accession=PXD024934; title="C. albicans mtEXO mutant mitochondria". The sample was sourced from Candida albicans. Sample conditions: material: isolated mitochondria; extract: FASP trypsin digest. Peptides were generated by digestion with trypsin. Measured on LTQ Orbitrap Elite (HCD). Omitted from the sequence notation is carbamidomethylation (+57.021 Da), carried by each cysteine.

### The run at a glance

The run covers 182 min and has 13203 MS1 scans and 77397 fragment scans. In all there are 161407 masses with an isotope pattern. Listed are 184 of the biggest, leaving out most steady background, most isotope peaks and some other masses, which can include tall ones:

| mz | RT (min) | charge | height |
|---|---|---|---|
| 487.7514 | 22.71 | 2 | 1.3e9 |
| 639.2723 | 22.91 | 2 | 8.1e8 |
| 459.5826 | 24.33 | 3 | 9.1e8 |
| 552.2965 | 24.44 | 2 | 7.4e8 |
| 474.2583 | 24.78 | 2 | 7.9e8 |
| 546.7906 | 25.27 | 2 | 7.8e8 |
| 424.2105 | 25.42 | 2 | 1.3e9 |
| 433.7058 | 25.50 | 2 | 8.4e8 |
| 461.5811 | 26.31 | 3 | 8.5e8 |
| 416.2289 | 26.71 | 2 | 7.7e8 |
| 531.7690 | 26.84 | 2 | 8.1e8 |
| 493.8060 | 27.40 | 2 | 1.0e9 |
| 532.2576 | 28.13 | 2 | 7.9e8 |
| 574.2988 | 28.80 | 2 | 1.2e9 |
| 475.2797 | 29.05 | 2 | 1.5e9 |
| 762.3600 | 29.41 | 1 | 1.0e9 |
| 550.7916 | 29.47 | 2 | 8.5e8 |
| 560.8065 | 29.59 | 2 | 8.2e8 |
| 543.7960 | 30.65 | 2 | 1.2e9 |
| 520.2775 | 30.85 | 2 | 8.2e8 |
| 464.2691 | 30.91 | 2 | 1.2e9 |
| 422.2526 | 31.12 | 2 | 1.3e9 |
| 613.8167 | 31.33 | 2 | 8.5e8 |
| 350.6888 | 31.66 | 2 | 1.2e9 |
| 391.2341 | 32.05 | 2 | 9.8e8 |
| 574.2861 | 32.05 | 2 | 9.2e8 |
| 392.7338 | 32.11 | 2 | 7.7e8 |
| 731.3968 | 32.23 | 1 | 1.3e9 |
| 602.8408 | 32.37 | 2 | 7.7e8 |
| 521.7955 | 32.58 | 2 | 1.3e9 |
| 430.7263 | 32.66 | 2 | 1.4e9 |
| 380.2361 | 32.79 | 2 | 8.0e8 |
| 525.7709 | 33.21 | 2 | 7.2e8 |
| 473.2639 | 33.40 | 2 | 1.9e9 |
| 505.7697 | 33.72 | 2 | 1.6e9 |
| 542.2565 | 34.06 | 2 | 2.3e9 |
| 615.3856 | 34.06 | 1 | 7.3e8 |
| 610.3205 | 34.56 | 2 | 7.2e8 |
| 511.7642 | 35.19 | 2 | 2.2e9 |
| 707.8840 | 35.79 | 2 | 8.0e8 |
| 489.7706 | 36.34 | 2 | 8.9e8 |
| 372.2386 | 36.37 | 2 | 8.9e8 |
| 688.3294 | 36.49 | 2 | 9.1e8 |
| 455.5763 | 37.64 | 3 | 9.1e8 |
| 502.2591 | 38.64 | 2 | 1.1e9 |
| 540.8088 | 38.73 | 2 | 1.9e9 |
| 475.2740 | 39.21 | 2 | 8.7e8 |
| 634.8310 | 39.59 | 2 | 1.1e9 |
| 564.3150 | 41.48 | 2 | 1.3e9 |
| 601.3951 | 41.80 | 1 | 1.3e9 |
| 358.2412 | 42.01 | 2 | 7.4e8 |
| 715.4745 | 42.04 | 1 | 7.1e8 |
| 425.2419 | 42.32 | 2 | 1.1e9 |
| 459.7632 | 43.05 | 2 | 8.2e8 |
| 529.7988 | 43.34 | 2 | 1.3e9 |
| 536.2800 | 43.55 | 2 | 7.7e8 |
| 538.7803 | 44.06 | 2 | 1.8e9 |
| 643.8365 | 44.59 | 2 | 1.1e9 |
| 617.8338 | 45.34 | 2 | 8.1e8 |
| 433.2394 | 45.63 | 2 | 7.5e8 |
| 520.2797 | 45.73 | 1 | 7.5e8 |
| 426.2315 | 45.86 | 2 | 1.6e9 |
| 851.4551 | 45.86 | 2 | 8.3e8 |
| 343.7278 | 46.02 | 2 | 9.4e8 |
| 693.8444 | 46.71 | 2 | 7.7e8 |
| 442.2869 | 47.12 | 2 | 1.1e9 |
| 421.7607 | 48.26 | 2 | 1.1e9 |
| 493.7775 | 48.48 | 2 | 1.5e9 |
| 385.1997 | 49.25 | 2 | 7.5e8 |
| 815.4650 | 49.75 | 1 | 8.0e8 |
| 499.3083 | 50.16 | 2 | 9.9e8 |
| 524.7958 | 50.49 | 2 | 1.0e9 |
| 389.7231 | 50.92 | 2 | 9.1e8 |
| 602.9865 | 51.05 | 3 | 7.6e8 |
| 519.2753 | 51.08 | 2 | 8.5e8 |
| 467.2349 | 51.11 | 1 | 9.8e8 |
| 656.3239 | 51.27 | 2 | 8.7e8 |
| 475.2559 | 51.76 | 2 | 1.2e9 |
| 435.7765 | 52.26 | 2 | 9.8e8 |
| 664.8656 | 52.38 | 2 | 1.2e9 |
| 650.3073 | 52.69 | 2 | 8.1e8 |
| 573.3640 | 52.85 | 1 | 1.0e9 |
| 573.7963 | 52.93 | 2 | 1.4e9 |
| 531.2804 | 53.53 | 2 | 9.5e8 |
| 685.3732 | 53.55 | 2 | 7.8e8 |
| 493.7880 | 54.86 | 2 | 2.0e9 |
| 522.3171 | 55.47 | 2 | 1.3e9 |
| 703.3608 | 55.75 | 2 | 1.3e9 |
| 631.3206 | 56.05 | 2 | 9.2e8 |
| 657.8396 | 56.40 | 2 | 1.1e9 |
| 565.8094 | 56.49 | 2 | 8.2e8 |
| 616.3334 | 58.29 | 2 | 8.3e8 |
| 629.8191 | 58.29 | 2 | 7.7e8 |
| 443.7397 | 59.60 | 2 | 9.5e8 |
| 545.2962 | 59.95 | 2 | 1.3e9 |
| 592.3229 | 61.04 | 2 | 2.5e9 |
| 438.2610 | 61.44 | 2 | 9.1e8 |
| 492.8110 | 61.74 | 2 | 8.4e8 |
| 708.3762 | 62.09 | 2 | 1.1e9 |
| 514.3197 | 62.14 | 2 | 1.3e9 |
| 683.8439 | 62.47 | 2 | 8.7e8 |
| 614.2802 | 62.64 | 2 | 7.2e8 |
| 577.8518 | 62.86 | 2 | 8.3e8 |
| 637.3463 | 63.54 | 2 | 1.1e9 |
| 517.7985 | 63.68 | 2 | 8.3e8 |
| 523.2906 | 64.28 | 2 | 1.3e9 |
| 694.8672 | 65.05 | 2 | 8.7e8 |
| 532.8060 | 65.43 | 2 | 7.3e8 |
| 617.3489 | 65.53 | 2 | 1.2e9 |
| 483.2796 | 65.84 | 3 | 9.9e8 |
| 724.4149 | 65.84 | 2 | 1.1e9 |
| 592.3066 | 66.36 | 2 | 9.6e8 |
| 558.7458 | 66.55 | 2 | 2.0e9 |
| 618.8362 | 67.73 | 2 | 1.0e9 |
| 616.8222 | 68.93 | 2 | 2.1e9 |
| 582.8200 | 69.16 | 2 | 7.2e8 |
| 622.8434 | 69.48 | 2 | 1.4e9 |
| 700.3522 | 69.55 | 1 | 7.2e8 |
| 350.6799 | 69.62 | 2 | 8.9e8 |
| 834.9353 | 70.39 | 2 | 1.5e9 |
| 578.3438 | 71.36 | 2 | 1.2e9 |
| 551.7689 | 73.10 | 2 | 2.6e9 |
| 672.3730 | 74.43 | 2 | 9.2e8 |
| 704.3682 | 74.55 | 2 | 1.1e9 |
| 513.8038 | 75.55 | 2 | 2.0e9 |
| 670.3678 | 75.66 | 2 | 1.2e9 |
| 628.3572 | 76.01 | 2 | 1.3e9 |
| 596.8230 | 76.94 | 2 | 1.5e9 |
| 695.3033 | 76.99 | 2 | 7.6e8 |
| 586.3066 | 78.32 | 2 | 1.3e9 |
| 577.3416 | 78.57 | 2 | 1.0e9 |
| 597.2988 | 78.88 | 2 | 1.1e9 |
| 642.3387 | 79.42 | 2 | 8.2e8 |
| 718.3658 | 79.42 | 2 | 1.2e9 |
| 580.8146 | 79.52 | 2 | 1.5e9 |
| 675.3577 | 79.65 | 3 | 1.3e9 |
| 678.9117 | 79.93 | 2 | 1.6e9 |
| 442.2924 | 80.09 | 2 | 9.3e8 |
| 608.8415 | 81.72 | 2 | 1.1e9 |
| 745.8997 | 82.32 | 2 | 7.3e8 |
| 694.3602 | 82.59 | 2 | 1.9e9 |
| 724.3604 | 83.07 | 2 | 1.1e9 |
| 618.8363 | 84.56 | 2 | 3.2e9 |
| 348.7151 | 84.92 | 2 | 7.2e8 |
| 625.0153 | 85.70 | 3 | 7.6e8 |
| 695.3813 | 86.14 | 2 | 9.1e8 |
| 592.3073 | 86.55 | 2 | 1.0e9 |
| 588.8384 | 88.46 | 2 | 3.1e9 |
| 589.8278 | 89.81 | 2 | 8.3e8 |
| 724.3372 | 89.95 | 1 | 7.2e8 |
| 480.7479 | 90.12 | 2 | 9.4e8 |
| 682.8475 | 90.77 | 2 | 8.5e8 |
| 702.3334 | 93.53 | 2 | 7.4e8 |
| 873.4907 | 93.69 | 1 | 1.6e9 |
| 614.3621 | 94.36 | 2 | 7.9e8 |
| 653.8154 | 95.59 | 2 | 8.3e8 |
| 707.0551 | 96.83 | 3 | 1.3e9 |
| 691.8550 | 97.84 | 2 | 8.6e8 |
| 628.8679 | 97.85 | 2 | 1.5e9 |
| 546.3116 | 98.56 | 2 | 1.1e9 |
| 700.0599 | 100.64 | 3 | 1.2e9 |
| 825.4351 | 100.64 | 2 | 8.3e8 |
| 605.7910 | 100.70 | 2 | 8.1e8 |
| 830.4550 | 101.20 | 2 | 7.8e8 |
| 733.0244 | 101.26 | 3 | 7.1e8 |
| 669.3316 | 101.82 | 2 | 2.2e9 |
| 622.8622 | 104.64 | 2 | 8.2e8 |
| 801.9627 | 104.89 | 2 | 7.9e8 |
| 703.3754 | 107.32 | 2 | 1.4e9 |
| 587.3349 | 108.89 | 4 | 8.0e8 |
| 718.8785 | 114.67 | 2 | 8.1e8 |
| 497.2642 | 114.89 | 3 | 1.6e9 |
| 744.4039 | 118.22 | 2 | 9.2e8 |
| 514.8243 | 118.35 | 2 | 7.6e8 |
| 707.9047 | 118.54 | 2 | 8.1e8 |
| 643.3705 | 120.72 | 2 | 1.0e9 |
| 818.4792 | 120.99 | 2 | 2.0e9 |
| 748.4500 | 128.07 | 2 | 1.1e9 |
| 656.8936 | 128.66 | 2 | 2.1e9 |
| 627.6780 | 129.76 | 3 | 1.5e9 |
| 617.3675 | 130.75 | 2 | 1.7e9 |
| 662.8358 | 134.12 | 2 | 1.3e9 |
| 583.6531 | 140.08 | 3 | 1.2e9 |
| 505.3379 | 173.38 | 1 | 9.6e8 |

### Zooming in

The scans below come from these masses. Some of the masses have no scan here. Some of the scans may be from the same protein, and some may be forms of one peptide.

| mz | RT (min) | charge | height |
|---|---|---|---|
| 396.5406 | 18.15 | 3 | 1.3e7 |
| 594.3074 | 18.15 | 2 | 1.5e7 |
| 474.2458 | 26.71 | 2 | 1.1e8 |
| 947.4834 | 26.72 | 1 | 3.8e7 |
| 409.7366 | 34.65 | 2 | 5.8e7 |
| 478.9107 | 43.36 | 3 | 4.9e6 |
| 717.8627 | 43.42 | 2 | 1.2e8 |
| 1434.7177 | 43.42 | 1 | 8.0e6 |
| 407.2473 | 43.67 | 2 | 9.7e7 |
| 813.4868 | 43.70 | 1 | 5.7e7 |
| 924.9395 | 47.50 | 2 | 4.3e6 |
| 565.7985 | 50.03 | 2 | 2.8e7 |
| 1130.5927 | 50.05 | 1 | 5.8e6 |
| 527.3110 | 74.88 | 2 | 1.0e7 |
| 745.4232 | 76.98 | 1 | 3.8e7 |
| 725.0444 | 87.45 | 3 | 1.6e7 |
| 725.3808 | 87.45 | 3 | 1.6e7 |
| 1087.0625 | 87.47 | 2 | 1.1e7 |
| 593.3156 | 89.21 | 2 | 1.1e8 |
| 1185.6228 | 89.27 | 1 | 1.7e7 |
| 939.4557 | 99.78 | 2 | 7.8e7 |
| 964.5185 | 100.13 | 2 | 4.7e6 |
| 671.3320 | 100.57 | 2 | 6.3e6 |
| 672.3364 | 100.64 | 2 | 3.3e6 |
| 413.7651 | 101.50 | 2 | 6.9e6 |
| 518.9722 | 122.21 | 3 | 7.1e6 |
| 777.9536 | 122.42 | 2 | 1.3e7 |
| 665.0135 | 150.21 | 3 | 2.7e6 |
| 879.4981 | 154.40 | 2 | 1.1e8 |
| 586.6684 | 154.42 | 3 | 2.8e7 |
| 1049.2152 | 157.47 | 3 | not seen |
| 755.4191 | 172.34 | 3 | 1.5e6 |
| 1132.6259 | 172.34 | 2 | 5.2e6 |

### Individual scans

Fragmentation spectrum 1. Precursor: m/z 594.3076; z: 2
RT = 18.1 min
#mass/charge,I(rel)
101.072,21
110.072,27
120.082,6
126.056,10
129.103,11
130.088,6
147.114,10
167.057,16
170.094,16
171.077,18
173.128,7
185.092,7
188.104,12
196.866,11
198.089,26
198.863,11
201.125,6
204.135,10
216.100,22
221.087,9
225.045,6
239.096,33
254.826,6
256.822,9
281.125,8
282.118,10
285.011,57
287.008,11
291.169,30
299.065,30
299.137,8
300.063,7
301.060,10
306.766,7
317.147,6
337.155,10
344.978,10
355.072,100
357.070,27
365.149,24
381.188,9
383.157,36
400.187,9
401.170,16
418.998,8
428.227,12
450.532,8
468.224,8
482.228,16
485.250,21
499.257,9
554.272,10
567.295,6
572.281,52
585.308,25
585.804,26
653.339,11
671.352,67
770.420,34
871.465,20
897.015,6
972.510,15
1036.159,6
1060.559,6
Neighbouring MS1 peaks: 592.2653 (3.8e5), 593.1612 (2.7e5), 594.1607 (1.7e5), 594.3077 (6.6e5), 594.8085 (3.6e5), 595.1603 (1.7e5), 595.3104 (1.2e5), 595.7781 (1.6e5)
Suggested sequence: QSTTVVSGHSGK
Confidence: high
Peaks accounted for:
  147.114 y1+
  204.135 y2+
  291.169 y3+
  428.227 y4+
  485.250 y5+
  572.281 y6+
  671.352 y7+
  770.420 y8+
  871.465 y9+
  972.510 y10+
  216.100 b2+
  317.147 b3+
  129.103 y1-H2O+
  130.088 y1-NH3+
  468.224 y5-NH3+
  554.272 y6-H2O+
  653.339 y7-H2O+
  198.089 b2-H2O+
  299.137 b3-H2O+
  400.187 b4-H2O+
  401.170 b4-NH3+
  499.257 b5-H2O+
  101.072 a1+
  188.104 a2+
  585.308 prec-H2O++
  173.128 internal TV-CO
  201.125 internal TV
  381.188 internal VSGH
  110.072 Imm-H

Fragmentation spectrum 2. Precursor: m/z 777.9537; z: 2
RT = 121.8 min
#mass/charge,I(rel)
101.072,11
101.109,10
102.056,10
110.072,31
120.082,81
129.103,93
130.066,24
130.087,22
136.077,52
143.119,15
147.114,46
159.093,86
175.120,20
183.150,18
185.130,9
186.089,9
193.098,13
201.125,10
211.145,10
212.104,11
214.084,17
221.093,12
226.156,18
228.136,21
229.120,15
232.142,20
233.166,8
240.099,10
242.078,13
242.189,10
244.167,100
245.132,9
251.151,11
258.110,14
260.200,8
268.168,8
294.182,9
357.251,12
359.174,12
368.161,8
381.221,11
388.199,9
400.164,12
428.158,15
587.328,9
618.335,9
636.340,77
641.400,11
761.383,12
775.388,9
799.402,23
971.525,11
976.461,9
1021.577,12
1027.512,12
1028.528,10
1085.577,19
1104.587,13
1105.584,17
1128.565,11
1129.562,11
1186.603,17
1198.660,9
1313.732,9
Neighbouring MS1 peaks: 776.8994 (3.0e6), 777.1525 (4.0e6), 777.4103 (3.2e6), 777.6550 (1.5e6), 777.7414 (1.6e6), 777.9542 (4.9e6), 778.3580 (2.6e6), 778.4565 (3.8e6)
Suggested sequence: KLMDVIEAANILPK
Confidence: high
Peaks accounted for:
  147.114 y1+
  244.167 y2+
  357.251 y3+
  1313.732 y12+
  242.189 b2+
  587.328 b5+
  971.525 b9+
  1085.577 b10+
  1198.660 b11+
  129.103 y1-H2O+
  130.087 y1-NH3+
  226.156 y2-H2O+
  101.109 a1+
  102.056 Imm-E

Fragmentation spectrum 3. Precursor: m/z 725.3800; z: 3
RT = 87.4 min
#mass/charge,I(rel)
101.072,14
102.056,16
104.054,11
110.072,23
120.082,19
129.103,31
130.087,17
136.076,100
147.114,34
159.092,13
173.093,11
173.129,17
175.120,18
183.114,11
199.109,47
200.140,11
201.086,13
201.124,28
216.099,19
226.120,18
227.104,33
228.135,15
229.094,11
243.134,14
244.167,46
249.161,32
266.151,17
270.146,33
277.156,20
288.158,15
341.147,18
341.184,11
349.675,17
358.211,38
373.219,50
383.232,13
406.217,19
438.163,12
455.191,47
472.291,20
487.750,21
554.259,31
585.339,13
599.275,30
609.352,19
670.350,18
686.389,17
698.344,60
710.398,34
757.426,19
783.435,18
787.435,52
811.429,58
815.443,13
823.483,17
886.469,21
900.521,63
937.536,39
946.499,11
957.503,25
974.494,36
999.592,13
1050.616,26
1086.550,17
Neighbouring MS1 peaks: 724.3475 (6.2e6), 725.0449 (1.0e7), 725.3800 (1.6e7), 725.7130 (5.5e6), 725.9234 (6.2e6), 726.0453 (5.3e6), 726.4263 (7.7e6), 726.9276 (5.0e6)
Suggested sequence: RCPGQVIYLEAEATNINPK at M+1
Confidence: high
Peaks accounted for:
  147.114 y1+
  244.167 y2+
  358.211 y3+
  585.339 y5+
  686.389 y6+
  757.426 y7+
  886.469 y8+
  957.503 y9+
  1086.550 y10+
  599.275 b5+
  698.344 b6+
  349.675 b6++
  811.429 b7+
  406.217 b7++
  974.494 b8+
  487.750 b8++
  129.103 y1-H2O+
  130.087 y1-NH3+
  341.184 y3-NH3+
  227.104 b4-H2O++
  670.350 a6+
  783.435 a7+
  946.499 a8+
  101.072 Imm-Q
  102.056 Imm-E
  136.076 Imm-Y

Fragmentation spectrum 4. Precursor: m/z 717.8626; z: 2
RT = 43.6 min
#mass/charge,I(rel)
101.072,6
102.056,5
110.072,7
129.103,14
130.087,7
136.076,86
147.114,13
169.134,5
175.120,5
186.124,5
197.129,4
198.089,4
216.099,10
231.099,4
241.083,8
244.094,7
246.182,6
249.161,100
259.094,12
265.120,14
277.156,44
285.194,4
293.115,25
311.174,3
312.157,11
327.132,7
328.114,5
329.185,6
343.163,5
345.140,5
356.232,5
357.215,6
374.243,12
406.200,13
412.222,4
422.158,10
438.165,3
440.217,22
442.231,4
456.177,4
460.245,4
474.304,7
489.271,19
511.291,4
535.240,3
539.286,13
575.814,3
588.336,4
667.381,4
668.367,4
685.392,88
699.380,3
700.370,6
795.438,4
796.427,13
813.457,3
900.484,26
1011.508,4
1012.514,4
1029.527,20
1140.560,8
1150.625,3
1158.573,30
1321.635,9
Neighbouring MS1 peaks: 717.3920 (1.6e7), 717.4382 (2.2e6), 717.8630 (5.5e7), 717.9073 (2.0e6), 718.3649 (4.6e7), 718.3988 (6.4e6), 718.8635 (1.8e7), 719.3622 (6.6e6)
Suggested sequence: IYEESQPVDQVK
Confidence: high
Peaks accounted for:
  147.114 y1+
  246.182 y2+
  374.243 y3+
  489.271 y4+
  588.336 y5+
  685.392 y6+
  813.457 y7+
  900.484 y8+
  1029.527 y9+
  1158.573 y10+
  1321.635 y11+
  277.156 b2+
  406.200 b3+
  535.240 b4+
  129.103 y1-H2O+
  130.087 y1-NH3+
  356.232 y3-H2O+
  357.215 y3-NH3+
  667.381 y6-H2O+
  668.367 y6-NH3+
  795.438 y7-H2O+
  796.427 y7-NH3+
  442.231 y8-NH3++
  1011.508 y9-H2O+
  1140.560 y10-H2O+
  249.161 a2+
  169.134 internal PV-CO
  197.129 internal PV
  198.089 internal SQ-H2O
  216.099 internal SQ
  231.099 internal EE-CO
  241.083 internal EE-H2O
  244.094 internal DQ
  259.094 internal EE
  265.120 internal YE-CO
  293.115 internal YE
  312.157 internal PVD
  327.132 internal ESQ-H2O
  343.163 internal VDQ
  345.140 internal ESQ
  412.222 internal SQPV
  422.158 internal YEE
  440.217 internal QPVD
  539.286 internal PVDQV
  101.072 Imm-Q
  102.056 Imm-E
  136.076 Imm-Y
  1012.514 y9-H2O+ isotope

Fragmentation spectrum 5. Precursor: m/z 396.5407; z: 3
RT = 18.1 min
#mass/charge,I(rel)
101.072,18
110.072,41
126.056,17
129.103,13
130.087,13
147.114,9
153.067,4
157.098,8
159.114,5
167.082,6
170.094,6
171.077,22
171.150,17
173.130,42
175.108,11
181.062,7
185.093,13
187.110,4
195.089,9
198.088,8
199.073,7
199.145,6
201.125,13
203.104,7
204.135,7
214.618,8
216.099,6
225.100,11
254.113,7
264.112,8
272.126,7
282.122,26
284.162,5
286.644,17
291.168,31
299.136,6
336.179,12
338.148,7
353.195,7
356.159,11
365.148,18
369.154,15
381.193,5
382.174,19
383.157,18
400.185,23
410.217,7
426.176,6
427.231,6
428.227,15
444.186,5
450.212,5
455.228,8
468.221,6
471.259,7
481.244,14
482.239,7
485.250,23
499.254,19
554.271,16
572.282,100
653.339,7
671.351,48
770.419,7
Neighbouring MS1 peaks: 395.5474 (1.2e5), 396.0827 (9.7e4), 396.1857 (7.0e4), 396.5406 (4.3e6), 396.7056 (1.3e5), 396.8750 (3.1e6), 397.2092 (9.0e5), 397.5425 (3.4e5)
Same neutral mass as scan 1, at another charge and at about the same time. The peaks in common include that scan's y1+, y2+, y3+, y4+, y5+, y6+, y7+ and y8+.
Suggested sequence: QSTTVVSGHSGK
Confidence: high
Peaks accounted for:
  147.114 y1+
  204.135 y2+
  291.168 y3+
  428.227 y4+
  214.618 y4++
  485.250 y5+
  572.282 y6+
  286.644 y6++
  671.351 y7+
  336.179 y7++
  770.419 y8+
  216.099 b2+
  129.103 y1-H2O+
  130.087 y1-NH3+
  187.110 y2-NH3+
  410.217 y4-H2O+
  468.221 y5-NH3+
  554.271 y6-H2O+
  653.339 y7-H2O+
  427.231 y9-H2O++
  198.088 b2-H2O+
  199.073 b2-NH3+
  299.136 b3-H2O+
  400.185 b4-H2O+
  499.254 b5-H2O+
  101.072 a1+
  171.150 internal VV-CO
  173.130 internal TV-CO
  175.108 internal TT-CO
  185.093 internal TT-H2O
  195.089 internal GH
  199.145 internal VV
  201.125 internal TV
  203.104 internal TT
  225.100 internal HS
  264.112 internal SGH-H2O
  282.122 internal SGH
  369.154 internal SGHS
  381.193 internal VSGH
  110.072 Imm-H

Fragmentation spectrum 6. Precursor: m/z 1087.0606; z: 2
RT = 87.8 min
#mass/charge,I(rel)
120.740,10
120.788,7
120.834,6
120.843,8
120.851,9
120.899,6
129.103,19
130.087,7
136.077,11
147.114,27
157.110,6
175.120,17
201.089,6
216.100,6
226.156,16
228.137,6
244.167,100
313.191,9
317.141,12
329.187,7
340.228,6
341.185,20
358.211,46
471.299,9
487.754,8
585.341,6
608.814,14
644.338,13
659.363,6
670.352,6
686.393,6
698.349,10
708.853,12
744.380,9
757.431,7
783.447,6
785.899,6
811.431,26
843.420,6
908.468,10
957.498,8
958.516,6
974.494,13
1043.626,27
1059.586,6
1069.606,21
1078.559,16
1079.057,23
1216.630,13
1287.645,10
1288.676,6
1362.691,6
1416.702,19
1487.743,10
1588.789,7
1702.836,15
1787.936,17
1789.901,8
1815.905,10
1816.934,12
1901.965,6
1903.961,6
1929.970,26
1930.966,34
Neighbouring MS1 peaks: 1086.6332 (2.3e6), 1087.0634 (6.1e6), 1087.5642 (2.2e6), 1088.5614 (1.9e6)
Suggested sequence: RCPGQVIYLEAEATNINPK
Confidence: high
Peaks accounted for:
  147.114 y1+
  244.167 y2+
  358.211 y3+
  471.299 y4+
  585.341 y5+
  686.393 y6+
  757.431 y7+
  957.498 y9+
  1362.691 y12+
  317.141 b2+
  698.349 b6+
  811.431 b7+
  974.494 b8+
  1216.630 b10+
  608.814 b10++
  1287.645 b11+
  644.338 b11++
  1416.702 b12+
  708.853 b12++
  1487.743 b13+
  744.380 b13++
  1588.789 b14+
  1702.836 b15+
  1815.905 b16+
  908.468 b16++
  1929.970 b17+
  129.103 y1-H2O+
  130.087 y1-NH3+
  226.156 y2-H2O+
  341.185 y3-NH3+
  785.899 b14-H2O++
  843.420 b15-NH3++
  670.352 a6+
  1901.965 a17+
  1078.559 prec-NH3++
  201.089 internal EA
  216.100 internal TN
  228.137 internal QV
  329.187 internal TNI
  136.077 Imm-Y
  1079.057 prec-NH3++ isotope
  1930.966 b17+ isotope

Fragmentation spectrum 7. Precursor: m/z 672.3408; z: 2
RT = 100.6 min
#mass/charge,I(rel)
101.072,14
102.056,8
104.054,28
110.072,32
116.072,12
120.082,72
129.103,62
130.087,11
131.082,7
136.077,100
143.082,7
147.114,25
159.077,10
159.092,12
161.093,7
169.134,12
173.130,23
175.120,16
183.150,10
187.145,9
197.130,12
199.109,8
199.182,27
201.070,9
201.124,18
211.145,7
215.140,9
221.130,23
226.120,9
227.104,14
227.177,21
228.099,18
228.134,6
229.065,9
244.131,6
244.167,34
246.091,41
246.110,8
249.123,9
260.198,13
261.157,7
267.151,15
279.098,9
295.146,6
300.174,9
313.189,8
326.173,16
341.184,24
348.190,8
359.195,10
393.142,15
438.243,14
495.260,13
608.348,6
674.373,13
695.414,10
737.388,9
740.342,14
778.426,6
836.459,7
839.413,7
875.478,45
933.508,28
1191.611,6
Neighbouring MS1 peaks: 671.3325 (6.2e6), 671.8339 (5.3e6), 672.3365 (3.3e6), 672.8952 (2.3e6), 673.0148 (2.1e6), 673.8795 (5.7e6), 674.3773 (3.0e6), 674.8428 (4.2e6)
Suggested sequence: MNYPVEIFGGSK at M+2
Confidence: fairly high
Peaks accounted for:
  147.114 y1+
  348.190 y4+
  495.260 y5+
  608.348 y6+
  737.388 y7+
  836.459 y8+
  933.508 y9+
  246.091 b2+
  129.103 y1-H2O+
  130.087 y1-NH3+
  229.065 b2-NH3+
  326.173 internal PVE
  102.056 Imm-E
  104.054 Imm-M
  120.082 Imm-F
  136.077 Imm-Y

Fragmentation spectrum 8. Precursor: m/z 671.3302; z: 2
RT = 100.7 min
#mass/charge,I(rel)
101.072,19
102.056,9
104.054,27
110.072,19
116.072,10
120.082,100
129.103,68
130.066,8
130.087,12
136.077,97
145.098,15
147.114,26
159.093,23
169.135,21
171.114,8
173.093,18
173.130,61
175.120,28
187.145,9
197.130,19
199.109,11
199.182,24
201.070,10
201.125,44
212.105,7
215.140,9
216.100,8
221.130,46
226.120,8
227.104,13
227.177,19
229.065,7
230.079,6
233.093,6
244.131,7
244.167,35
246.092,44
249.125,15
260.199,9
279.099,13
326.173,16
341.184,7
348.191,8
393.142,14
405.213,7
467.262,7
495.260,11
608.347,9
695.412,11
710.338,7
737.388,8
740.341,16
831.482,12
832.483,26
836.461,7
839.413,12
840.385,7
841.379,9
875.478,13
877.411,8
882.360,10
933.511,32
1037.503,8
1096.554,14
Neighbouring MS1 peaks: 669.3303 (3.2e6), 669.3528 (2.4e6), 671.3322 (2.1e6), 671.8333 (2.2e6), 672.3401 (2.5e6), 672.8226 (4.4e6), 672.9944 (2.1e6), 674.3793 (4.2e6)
Suggested sequence: MNYPVEIFGGSK
Confidence: high
Peaks accounted for:
  147.114 y1+
  348.191 y4+
  495.260 y5+
  608.347 y6+
  737.388 y7+
  836.461 y8+
  933.511 y9+
  467.262 y9++
  246.092 b2+
  129.103 y1-H2O+
  130.087 y1-NH3+
  229.065 b2-NH3+
  326.173 internal PVE
  102.056 Imm-E
  104.054 Imm-M
  120.082 Imm-F
  136.077 Imm-Y

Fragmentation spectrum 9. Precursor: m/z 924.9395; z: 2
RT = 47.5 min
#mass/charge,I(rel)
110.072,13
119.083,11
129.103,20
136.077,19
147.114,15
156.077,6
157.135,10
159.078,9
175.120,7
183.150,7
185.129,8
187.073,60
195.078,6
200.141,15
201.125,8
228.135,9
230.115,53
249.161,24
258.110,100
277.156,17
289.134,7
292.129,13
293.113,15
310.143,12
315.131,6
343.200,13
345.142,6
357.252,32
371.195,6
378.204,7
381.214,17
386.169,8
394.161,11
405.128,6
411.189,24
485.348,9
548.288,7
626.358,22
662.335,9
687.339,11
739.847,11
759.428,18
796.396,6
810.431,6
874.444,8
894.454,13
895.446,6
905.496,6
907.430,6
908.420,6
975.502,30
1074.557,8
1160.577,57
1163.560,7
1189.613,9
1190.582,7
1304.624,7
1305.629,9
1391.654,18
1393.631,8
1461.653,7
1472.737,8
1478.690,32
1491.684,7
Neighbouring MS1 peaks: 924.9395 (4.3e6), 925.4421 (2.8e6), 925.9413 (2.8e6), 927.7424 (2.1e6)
Suggested sequence: GEALSSDDVTDNCKPLK
Confidence: high
Peaks accounted for:
  147.114 y1+
  357.252 y3+
  485.348 y4+
  759.428 y6+
  874.444 y7+
  975.502 y8+
  1304.624 y11+
  1391.654 y12+
  1478.690 y13+
  739.847 y13++
  796.396 y14++
  187.073 b2+
  258.110 b3+
  371.195 b4+
  129.103 y1-H2O+
  1461.653 y13-NH3+
  159.078 a2+
  230.115 a3+
  343.200 a4+
  157.135 internal AL-CO
  185.129 internal AL
  201.125 internal LS
  289.134 internal CK
  405.128 internal SSDD
  1305.629 y11+ isotope

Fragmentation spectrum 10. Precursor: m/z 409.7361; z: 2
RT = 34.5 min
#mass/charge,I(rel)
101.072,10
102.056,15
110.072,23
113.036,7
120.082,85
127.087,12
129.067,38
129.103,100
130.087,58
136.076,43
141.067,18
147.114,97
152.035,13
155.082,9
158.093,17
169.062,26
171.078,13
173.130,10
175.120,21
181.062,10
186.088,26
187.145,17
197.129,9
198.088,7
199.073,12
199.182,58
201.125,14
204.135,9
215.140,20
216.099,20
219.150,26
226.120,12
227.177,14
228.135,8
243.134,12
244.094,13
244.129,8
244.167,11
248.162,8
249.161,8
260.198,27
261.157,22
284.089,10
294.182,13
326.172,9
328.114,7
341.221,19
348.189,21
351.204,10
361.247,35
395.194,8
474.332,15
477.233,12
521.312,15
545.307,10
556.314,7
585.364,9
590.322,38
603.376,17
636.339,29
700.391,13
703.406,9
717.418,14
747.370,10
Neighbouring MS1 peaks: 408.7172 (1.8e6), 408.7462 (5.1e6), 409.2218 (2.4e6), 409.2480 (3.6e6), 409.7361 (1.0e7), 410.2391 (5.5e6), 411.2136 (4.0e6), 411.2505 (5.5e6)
Suggested sequence: TNELTLK
Confidence: medium
Runners-up: TNELTIK, very low
Leucine and isoleucine cannot be told apart here.
Peaks accounted for (top candidate):
  147.114 y1+
  260.198 y2+
  361.247 y3+
  474.332 y4+
  603.376 y5+
  717.418 y6+
  216.099 b2+
  129.103 y1-H2O+
  130.087 y1-NH3+
  585.364 y5-H2O+
  700.391 y6-NH3+
  198.088 b2-H2O+
  199.073 b2-NH3+
  328.114 b3-NH3+
  102.056 Imm-E

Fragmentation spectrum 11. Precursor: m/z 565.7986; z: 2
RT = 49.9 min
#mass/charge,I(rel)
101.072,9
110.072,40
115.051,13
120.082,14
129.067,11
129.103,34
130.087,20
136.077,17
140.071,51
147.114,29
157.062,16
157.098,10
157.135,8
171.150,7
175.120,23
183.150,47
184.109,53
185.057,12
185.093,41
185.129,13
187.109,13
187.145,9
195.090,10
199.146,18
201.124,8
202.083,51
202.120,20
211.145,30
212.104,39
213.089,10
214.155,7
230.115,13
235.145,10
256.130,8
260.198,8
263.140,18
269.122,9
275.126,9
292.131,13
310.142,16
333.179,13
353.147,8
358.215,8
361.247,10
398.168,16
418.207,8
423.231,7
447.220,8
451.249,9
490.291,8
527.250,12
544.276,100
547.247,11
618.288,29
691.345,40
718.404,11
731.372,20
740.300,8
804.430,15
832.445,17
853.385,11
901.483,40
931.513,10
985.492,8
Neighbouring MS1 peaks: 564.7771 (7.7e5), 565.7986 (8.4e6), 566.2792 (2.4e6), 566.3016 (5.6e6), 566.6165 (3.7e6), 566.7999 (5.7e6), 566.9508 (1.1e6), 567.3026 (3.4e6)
Suggested sequence: QTPLFPNGEK
Confidence: high
Peaks accounted for:
  147.114 y1+
  333.179 y3+
  447.220 y4+
  544.276 y5+
  691.345 y6+
  804.430 y7+
  901.483 y8+
  451.249 y8++
  230.115 b2+
  129.103 y1-H2O+
  130.087 y1-NH3+
  527.250 y5-NH3+
  212.104 b2-H2O+
  213.089 b2-NH3+
  310.142 b3-NH3+
  101.072 a1+
  202.120 a2+
  358.215 internal PLF
  398.168 internal PNGE
  120.082 Imm-F

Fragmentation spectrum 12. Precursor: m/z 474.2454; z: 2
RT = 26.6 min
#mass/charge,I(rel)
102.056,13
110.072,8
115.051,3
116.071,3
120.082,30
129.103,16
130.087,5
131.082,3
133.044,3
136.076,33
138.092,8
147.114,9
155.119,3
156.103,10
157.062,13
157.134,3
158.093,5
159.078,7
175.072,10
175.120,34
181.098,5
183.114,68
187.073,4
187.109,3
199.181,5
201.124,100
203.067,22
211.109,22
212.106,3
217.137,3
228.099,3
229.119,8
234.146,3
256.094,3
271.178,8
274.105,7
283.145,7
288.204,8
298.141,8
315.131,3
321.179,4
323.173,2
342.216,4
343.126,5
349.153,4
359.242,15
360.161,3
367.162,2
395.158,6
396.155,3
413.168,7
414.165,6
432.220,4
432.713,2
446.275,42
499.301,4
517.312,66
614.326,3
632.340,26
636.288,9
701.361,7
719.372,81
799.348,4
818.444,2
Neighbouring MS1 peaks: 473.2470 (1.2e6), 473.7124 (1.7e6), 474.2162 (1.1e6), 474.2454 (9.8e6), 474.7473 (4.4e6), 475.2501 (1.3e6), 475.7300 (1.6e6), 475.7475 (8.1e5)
Suggested sequence: EVSDASAIR
Confidence: high
Peaks accounted for:
  175.120 y1+
  288.204 y2+
  359.242 y3+
  446.275 y4+
  517.312 y5+
  632.340 y6+
  719.372 y7+
  818.444 y8+
  229.119 b2+
  158.093 y1-NH3+
  271.178 y2-NH3+
  342.216 y3-NH3+
  499.301 y5-H2O+
  614.326 y6-H2O+
  701.361 y7-H2O+
  211.109 b2-H2O+
  298.141 b3-H2O+
  413.168 b4-H2O+
  102.056 a1+
  201.124 a2+
  131.082 internal AS-CO
  159.078 internal AS
  175.072 internal SD-CO
  187.073 internal DA
  187.109 internal VS
  203.067 internal SD
  256.094 internal SDA-H2O
  274.105 internal SDA

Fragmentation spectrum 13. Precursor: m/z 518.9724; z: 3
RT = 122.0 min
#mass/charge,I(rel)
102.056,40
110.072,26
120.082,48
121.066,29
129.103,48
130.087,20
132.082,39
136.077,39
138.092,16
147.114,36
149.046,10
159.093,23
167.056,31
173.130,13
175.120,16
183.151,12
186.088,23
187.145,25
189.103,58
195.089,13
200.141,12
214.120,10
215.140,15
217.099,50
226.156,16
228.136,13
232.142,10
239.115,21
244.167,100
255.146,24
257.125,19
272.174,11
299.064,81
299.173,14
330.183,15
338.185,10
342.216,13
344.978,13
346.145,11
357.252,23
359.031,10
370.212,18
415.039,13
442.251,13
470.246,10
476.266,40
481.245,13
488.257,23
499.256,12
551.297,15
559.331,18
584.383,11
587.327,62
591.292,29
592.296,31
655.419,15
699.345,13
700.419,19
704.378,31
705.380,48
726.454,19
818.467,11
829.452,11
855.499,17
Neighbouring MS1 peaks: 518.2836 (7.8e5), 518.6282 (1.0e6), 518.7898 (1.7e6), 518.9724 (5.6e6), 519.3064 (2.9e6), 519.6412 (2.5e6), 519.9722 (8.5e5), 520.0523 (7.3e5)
The same neutral mass as scan 2, in a different charge state and at about the same time. Shared peaks include that scan's b5+, y1+, y2+ and y3+.
Suggested sequence: KLMDVIEAANILPK
Confidence: high
Peaks accounted for:
  147.114 y1+
  244.167 y2+
  357.252 y3+
  584.383 y5+
  655.419 y6+
  726.454 y7+
  855.499 y8+
  488.257 b4+
  587.327 b5+
  829.452 b7+
  129.103 y1-H2O+
  130.087 y1-NH3+
  226.156 y2-H2O+
  470.246 b4-H2O+
  559.331 a5+
  257.125 internal AAN
  299.173 internal ANI
  346.145 internal MDV
  370.212 internal AANI
  102.056 Imm-E

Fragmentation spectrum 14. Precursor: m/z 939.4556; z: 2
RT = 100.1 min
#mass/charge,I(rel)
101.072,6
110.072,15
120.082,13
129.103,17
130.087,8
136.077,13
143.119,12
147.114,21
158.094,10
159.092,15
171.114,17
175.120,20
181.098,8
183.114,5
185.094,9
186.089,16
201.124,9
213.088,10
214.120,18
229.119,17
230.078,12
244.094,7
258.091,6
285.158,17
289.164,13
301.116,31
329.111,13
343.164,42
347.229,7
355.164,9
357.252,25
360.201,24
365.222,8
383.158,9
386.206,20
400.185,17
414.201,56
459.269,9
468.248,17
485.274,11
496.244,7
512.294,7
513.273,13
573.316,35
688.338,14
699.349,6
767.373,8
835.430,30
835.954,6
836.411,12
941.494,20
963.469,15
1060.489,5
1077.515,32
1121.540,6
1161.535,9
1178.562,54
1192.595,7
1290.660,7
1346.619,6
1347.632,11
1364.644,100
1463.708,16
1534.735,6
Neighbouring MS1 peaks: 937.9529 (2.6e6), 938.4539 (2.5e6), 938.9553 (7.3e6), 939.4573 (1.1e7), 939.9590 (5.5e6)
Suggested sequence: unidentified
Several fragments fit a peptide of similar m/z: LDNAVWTNQFDNVANR/2 at m/z 938.95, with y1+ 175.120, b2+ 229.119, y2+ 289.164, b3+ 343.164, y3+ 360.201, b4+ 414.201, y4+ 459.269, y6+ 688.338, b6+ 699.349, y8+ 963.469, y9+ 1077.515, y10+ 1178.562, y12+ 1463.708, y13+ 1534.735

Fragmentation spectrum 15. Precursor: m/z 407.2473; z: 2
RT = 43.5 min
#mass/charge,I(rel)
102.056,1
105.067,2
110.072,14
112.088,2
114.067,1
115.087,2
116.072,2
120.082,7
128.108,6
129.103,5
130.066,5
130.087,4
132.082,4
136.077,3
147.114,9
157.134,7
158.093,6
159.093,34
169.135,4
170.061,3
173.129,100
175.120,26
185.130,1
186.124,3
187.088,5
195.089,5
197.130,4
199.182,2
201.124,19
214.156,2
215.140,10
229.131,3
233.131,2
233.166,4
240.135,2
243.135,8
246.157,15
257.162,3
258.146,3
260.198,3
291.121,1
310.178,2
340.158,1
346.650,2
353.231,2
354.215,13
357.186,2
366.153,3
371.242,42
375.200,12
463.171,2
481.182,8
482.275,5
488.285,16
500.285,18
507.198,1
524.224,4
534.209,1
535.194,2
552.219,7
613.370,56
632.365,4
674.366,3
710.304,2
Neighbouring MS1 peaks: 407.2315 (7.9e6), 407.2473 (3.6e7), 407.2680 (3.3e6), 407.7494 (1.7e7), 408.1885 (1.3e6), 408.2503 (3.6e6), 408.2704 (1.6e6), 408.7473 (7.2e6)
Suggested sequence: SIIEPVR
Confidence: fairly high
Peaks accounted for:
  175.120 y1+
  371.242 y3+
  500.285 y4+
  613.370 y5+
  201.124 b2+
  158.093 y1-NH3+
  257.162 y2-NH3+
  353.231 y3-H2O+
  354.215 y3-NH3+
  482.275 y4-H2O+
  173.129 a2+
  169.135 internal PV-CO
  197.130 internal PV
  215.140 internal IE-CO
  243.135 internal IE
  102.056 Imm-E
  112.088 Imm-R-NH3

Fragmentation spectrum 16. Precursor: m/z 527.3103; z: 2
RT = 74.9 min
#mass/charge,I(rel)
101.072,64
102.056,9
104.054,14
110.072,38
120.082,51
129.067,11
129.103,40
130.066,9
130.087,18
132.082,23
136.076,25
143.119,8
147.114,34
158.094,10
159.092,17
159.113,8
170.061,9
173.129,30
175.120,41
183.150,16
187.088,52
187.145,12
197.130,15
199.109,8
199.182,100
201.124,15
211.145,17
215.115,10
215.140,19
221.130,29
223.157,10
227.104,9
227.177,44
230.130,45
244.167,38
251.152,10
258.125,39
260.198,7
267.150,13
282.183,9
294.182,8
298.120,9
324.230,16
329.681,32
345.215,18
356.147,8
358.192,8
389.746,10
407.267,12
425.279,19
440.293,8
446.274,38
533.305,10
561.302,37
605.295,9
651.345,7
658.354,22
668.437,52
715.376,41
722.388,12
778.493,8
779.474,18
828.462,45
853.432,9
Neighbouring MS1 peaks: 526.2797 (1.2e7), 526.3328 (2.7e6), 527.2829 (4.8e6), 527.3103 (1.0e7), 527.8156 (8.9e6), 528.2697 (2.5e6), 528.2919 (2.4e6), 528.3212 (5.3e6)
Suggested sequence: AWQPILTPK
Confidence: high
Peaks accounted for:
  147.114 y1+
  244.167 y2+
  345.215 y3+
  668.437 y6+
  258.125 b2+
  129.103 y1-H2O+
  130.087 y1-NH3+
  440.293 y4-H2O+
  778.493 y7-H2O+
  779.474 y7-NH3+
  389.746 y7-H2O++
  230.130 a2+
  358.192 a3+
  324.230 internal PIL
  425.279 internal PILT
  101.072 Imm-Q
  159.092 Imm-W

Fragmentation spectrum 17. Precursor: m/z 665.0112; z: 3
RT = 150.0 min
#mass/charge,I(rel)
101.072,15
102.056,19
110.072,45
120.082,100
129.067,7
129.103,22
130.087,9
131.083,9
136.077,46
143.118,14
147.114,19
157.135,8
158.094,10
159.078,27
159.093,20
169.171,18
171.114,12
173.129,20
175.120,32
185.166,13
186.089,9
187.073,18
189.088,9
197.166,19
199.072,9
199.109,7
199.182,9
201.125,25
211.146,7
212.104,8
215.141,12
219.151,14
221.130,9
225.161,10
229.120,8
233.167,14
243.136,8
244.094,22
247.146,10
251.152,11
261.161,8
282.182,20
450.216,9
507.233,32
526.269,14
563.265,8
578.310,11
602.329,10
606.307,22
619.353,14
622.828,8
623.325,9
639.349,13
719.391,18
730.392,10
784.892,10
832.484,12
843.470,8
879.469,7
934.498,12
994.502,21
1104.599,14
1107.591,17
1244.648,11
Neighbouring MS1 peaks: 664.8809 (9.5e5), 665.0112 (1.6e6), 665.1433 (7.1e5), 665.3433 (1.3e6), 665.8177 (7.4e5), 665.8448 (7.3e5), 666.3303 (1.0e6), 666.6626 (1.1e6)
Suggested sequence: TGTFDLIHIDTSIANAFR at M+1
Confidence: fairly high
Peaks accounted for:
  175.120 y1+
  578.310 y5+
  879.469 y8+
  994.502 y9+
  1107.591 y10+
  1244.648 y11+
  622.828 y11++
  159.078 b2+
  158.094 y1-NH3+
  131.083 a2+
  110.072 Imm-H
  120.082 Imm-F
  623.325 y11++ isotope
Likely co-fragmented peptide: DAGLSTSDVSEVILVGGMSR/3 at m/z 665.00, with b2+ 187.073, b3+ 244.094, y4+ 450.216, y6+ 606.307, y7+ 719.391, y8+ 832.484

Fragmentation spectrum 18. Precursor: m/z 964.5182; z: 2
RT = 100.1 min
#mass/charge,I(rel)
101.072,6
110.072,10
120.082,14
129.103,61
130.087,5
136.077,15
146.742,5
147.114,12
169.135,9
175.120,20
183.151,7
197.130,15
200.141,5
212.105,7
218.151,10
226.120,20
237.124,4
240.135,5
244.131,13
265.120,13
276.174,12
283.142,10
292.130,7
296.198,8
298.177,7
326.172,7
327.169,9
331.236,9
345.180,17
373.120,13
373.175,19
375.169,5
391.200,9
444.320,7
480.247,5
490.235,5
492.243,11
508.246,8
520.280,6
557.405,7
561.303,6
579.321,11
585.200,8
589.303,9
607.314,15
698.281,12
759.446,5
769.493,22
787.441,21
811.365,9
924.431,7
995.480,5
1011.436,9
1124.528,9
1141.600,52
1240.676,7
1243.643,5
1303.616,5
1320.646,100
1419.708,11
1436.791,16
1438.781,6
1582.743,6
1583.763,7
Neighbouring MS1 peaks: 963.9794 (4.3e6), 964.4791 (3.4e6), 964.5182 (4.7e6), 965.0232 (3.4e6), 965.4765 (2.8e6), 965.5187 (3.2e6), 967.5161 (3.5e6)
Suggested sequence: FKDTPVVPCDPDILLAK
Confidence: high
Peaks accounted for:
  147.114 y1+
  218.151 y2+
  331.236 y3+
  444.320 y4+
  557.405 y5+
  769.493 y7+
  1141.600 y10+
  1240.676 y11+
  1436.791 y13+
  276.174 b2+
  391.200 b3+
  589.303 b5+
  787.441 b7+
  129.103 y1-H2O+
  130.087 y1-NH3+
  200.141 y2-H2O+
  561.303 a5+
  759.446 a7+
  296.198 internal PVV
  298.177 internal TPV
  326.172 internal PDI
  373.120 internal PCD
  585.200 internal PCDPD
  120.082 Imm-F
Likely co-fragmented peptide: DKTYVPVLSGANMNFDR/2 at m/z 963.98, with y1+ 175.120, b2+ 244.131, b3+ 345.180, b4+ 508.246, b5+ 607.314, y9+ 1011.436, y10+ 1124.528, y12+ 1320.646, y13+ 1419.708

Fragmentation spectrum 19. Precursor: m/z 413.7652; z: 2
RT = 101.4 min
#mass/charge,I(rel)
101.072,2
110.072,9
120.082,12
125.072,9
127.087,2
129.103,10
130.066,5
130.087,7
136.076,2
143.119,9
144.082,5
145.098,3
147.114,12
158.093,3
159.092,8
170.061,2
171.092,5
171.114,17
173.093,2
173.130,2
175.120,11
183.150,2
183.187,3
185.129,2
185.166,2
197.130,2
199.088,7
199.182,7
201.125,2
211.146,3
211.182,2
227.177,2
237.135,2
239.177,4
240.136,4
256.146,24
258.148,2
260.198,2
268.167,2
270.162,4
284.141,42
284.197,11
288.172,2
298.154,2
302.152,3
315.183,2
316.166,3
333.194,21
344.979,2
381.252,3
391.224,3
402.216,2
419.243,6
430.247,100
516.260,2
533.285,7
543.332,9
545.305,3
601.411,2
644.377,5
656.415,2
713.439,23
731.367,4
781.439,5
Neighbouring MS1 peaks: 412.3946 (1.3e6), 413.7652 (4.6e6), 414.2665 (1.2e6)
Suggested sequence: IGLIPWK
Confidence: high
Peaks accounted for:
  147.114 y1+
  333.194 y2+
  430.247 y3+
  543.332 y4+
  656.415 y5+
  713.439 y6+
  171.114 b2+
  284.197 b3+
  129.103 y1-H2O+
  130.087 y1-NH3+
  315.183 y2-H2O+
  316.166 y2-NH3+
  143.119 a2+
  183.150 internal IP-CO
  199.182 internal LI-CO
  211.146 internal IP
  227.177 internal LI
  256.146 internal PW-CO
  284.141 internal PW
  381.252 internal GLIP
  159.092 Imm-W

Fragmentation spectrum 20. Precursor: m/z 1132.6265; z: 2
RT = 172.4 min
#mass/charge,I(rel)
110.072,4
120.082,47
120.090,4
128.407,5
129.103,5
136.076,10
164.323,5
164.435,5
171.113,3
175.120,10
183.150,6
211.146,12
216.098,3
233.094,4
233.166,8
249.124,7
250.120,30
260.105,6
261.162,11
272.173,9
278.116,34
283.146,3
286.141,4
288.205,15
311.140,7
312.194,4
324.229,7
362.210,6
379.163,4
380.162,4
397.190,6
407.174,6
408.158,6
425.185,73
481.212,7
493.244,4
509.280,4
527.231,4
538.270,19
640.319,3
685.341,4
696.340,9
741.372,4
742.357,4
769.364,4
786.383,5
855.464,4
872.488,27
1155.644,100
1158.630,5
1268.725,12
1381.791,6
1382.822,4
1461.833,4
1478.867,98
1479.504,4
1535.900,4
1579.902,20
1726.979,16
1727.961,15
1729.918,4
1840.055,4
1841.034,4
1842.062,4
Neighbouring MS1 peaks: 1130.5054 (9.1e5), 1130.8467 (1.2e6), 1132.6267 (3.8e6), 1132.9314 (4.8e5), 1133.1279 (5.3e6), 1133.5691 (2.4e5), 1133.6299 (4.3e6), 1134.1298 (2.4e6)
Suggested sequence: NYFLFTPLLPSVPTGTVELR
Confidence: high
Peaks accounted for:
  175.120 y1+
  288.205 y2+
  872.488 y8+
  1155.644 y11+
  1268.725 y12+
  1478.867 y14+
  1579.902 y15+
  1726.979 y16+
  1840.055 y17+
  278.116 b2+
  425.185 b3+
  538.270 b4+
  685.341 b5+
  786.383 b6+
  855.464 y8-NH3+
  1461.833 y14-NH3+
  260.105 b2-H2O+
  407.174 b3-H2O+
  408.158 b3-NH3+
  769.364 b6-NH3+
  250.120 a2+
  397.190 a3+
  183.150 internal PL-CO
  211.146 internal PL
  233.166 internal FL-CO
  249.124 internal FT
  261.162 internal FL
  283.146 internal YF-CO
  311.140 internal YF
  312.194 internal TPL
  324.229 internal PLL
  362.210 internal LFT
  509.280 internal FLFT
  120.082 Imm-F
  136.076 Imm-Y

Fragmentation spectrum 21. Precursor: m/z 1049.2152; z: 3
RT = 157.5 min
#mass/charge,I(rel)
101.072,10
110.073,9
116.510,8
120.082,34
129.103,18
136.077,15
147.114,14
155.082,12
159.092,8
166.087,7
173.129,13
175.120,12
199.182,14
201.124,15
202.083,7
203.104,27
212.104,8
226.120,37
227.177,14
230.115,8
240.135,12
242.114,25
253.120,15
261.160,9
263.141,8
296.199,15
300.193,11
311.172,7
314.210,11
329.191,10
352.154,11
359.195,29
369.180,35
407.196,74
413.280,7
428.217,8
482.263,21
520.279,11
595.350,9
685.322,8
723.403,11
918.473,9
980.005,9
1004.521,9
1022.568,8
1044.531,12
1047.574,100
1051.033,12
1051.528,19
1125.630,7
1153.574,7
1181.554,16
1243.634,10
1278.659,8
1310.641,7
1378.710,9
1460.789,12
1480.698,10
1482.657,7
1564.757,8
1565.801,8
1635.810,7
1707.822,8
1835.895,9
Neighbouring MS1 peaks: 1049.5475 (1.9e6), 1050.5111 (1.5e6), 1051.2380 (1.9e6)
Suggested sequence: LLSIVVCGGGPTGVEAAGEIQDYIDQDLKK
Confidence: fairly high
Peaks accounted for:
  147.114 y1+
  1022.568 y8+
  1378.710 y11+
  1564.757 y13+
  1635.810 y14+
  1835.895 y16+
  918.473 y16++
  1310.641 y25++
  227.177 b2+
  314.210 b3+
  129.103 y1-H2O+
  1004.521 y8-H2O+
  296.199 b3-H2O+
  199.182 a2+
  101.072 Imm-Q
  136.077 Imm-Y

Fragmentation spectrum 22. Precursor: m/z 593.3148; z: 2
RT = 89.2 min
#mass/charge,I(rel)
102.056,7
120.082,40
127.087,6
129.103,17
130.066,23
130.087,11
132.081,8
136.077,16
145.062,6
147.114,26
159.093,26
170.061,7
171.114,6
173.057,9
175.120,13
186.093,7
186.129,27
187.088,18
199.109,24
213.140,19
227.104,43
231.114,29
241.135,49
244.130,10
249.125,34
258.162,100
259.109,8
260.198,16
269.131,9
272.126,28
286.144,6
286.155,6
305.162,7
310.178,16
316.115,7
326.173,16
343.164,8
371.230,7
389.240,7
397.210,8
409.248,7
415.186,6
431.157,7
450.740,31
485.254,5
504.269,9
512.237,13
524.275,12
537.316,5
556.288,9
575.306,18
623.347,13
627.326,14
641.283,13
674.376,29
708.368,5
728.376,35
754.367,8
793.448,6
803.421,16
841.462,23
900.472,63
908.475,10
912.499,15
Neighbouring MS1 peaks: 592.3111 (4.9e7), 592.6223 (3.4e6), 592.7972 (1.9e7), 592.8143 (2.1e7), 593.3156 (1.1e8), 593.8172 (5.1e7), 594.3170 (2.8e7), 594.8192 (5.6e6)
Suggested sequence: WVPEVADELK
Confidence: high
Peaks accounted for:
  147.114 y1+
  260.198 y2+
  389.240 y3+
  504.269 y4+
  575.306 y5+
  674.376 y6+
  803.421 y7+
  900.472 y8+
  450.740 y8++
  286.155 b2+
  129.103 y1-H2O+
  130.087 y1-NH3+
  371.230 y3-H2O+
  258.162 a2+
  286.144 internal VAD
  316.115 internal ADE
  326.173 internal VPE
  397.210 internal PEVA
  415.186 internal EVAD
  512.237 internal PEVAD
  641.283 internal PEVADE
  102.056 Imm-E
  159.093 Imm-W
Likely co-fragmented peptide: GDVALTAAYFR/2 at m/z 592.31, with b2+ 173.057, y1+ 175.120, b3+ 272.126, b4+ 343.164, y3+ 485.254, y4+ 556.288, y5+ 627.326, y6+ 728.376, y7+ 841.462, y8+ 912.499

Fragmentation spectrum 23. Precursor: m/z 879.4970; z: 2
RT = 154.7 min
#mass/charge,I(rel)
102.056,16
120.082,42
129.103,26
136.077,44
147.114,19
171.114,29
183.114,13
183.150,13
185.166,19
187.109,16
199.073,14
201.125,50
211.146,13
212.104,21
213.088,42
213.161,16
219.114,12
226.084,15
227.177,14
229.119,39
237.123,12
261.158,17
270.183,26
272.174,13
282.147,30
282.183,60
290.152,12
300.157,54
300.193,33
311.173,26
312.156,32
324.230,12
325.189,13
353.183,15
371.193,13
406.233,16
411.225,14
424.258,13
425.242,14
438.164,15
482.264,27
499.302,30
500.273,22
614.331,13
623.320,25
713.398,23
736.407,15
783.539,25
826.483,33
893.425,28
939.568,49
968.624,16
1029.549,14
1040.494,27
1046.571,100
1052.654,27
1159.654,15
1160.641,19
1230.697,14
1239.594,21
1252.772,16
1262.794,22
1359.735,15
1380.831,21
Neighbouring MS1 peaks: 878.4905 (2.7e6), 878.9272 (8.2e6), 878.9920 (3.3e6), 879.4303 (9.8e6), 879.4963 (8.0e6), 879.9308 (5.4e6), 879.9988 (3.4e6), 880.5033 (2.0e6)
Suggested sequence: VSLVEALPNVLNTFNK
Confidence: high
Peaks accounted for:
  147.114 y1+
  261.158 y2+
  623.320 y5+
  736.407 y6+
  1046.571 y9+
  1159.654 y10+
  1230.697 y11+
  1359.735 y12+
  187.109 b2+
  300.193 b3+
  129.103 y1-H2O+
  1029.549 y9-NH3+
  282.183 b3-H2O+
  282.147 internal VEA-H2O
  300.157 internal VEA
  311.173 internal PNV
  325.189 internal LPN
  411.225 internal EALP
  424.258 internal LPNV
  102.056 Imm-E
  120.082 Imm-F

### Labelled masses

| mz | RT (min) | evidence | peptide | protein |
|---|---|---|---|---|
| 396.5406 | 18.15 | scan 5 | QSTTVVSGHSGK | NDE1 |
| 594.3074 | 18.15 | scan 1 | QSTTVVSGHSGK | NDE1 |
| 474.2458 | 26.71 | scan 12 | EVSDASAIR | NDE1 |
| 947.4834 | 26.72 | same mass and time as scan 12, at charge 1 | EVSDASAIR | NDE1 |
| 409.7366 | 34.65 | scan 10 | TNELTLK (I or L uncertain) | NDE1 |
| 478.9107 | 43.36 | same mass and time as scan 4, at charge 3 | IYEESQPVDQVK | NDE1 |
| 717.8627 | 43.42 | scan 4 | IYEESQPVDQVK | NDE1 |
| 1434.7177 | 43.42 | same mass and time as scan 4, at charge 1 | IYEESQPVDQVK | NDE1 |
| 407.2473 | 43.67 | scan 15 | SIIEPVR | NDE1 |
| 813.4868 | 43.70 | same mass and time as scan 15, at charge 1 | SIIEPVR | NDE1 |
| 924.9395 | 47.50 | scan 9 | GEALSSDDVTDNCKPLK | CDC50 |
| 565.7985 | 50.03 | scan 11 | QTPLFPNGEK | NDE1 |
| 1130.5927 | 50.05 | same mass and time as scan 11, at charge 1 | QTPLFPNGEK | NDE1 |
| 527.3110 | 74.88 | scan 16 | AWQPILTPK | CDC50 |
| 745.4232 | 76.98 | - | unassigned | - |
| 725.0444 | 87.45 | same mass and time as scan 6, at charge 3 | RCPGQVIYLEAEATNINPK | NDE1 |
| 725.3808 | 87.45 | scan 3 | RCPGQVIYLEAEATNINPK at M+1 | NDE1 |
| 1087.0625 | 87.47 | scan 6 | RCPGQVIYLEAEATNINPK | NDE1 |
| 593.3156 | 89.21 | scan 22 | WVPEVADELK | NDE1 |
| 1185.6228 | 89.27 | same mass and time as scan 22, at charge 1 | WVPEVADELK | NDE1 |
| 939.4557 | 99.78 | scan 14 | unassigned | - |
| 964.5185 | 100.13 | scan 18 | FKDTPVVPCDPDILLAK | RPC40 |
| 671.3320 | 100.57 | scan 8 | MNYPVEIFGGSK | CDC50 |
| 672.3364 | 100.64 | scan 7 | MNYPVEIFGGSK at M+2 | CDC50 |
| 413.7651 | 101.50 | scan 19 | IGLIPWK | RPC40 |
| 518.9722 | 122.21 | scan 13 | KLMDVIEAANILPK | NDE1 |
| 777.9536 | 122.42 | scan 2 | KLMDVIEAANILPK | NDE1 |
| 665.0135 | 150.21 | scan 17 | TGTFDLIHIDTSIANAFR at M+1 | RPC40 |
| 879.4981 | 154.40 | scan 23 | VSLVEALPNVLNTFNK | NDE1 |
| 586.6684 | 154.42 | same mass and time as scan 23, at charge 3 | VSLVEALPNVLNTFNK | NDE1 |
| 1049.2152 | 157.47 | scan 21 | LLSIVVCGGGPTGVEAAGEIQDYIDQDLKK | NDE1 |
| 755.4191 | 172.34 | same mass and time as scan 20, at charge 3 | NYFLFTPLLPSVPTGTVELR | NDE1 |
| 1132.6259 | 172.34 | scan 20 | NYFLFTPLLPSVPTGTVELR | NDE1 |

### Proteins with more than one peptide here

- Scans 1, 2, 3, 4, 5, 6, 10, 11, 12, 13, 15, 20, 21, 22 and 23: 12 peptides of NADH:ubiquinone reductase (non-electrogenic) (NDE1, Q5AEC9). These scans cover residues 77-98, 132-158, 163-200, 252-260, 262-275 and 283-338 of its 574 residues.
- Scans 7, 8, 9 and 16: 3 peptides of Aminophospholipid translocase regulatory protein (CDC50, A0A1D8PQ78). These scans cover residues 45-53, 169-185 and 318-329 of its 396 residues.
- Scans 17, 18 and 19: 3 peptides of DNA-directed RNA polymerases I and III subunit RPAC1 (RPC40, A0A1D8PHD8). These scans cover residues 53-70, 103-109 and 181-197 of its 336 residues.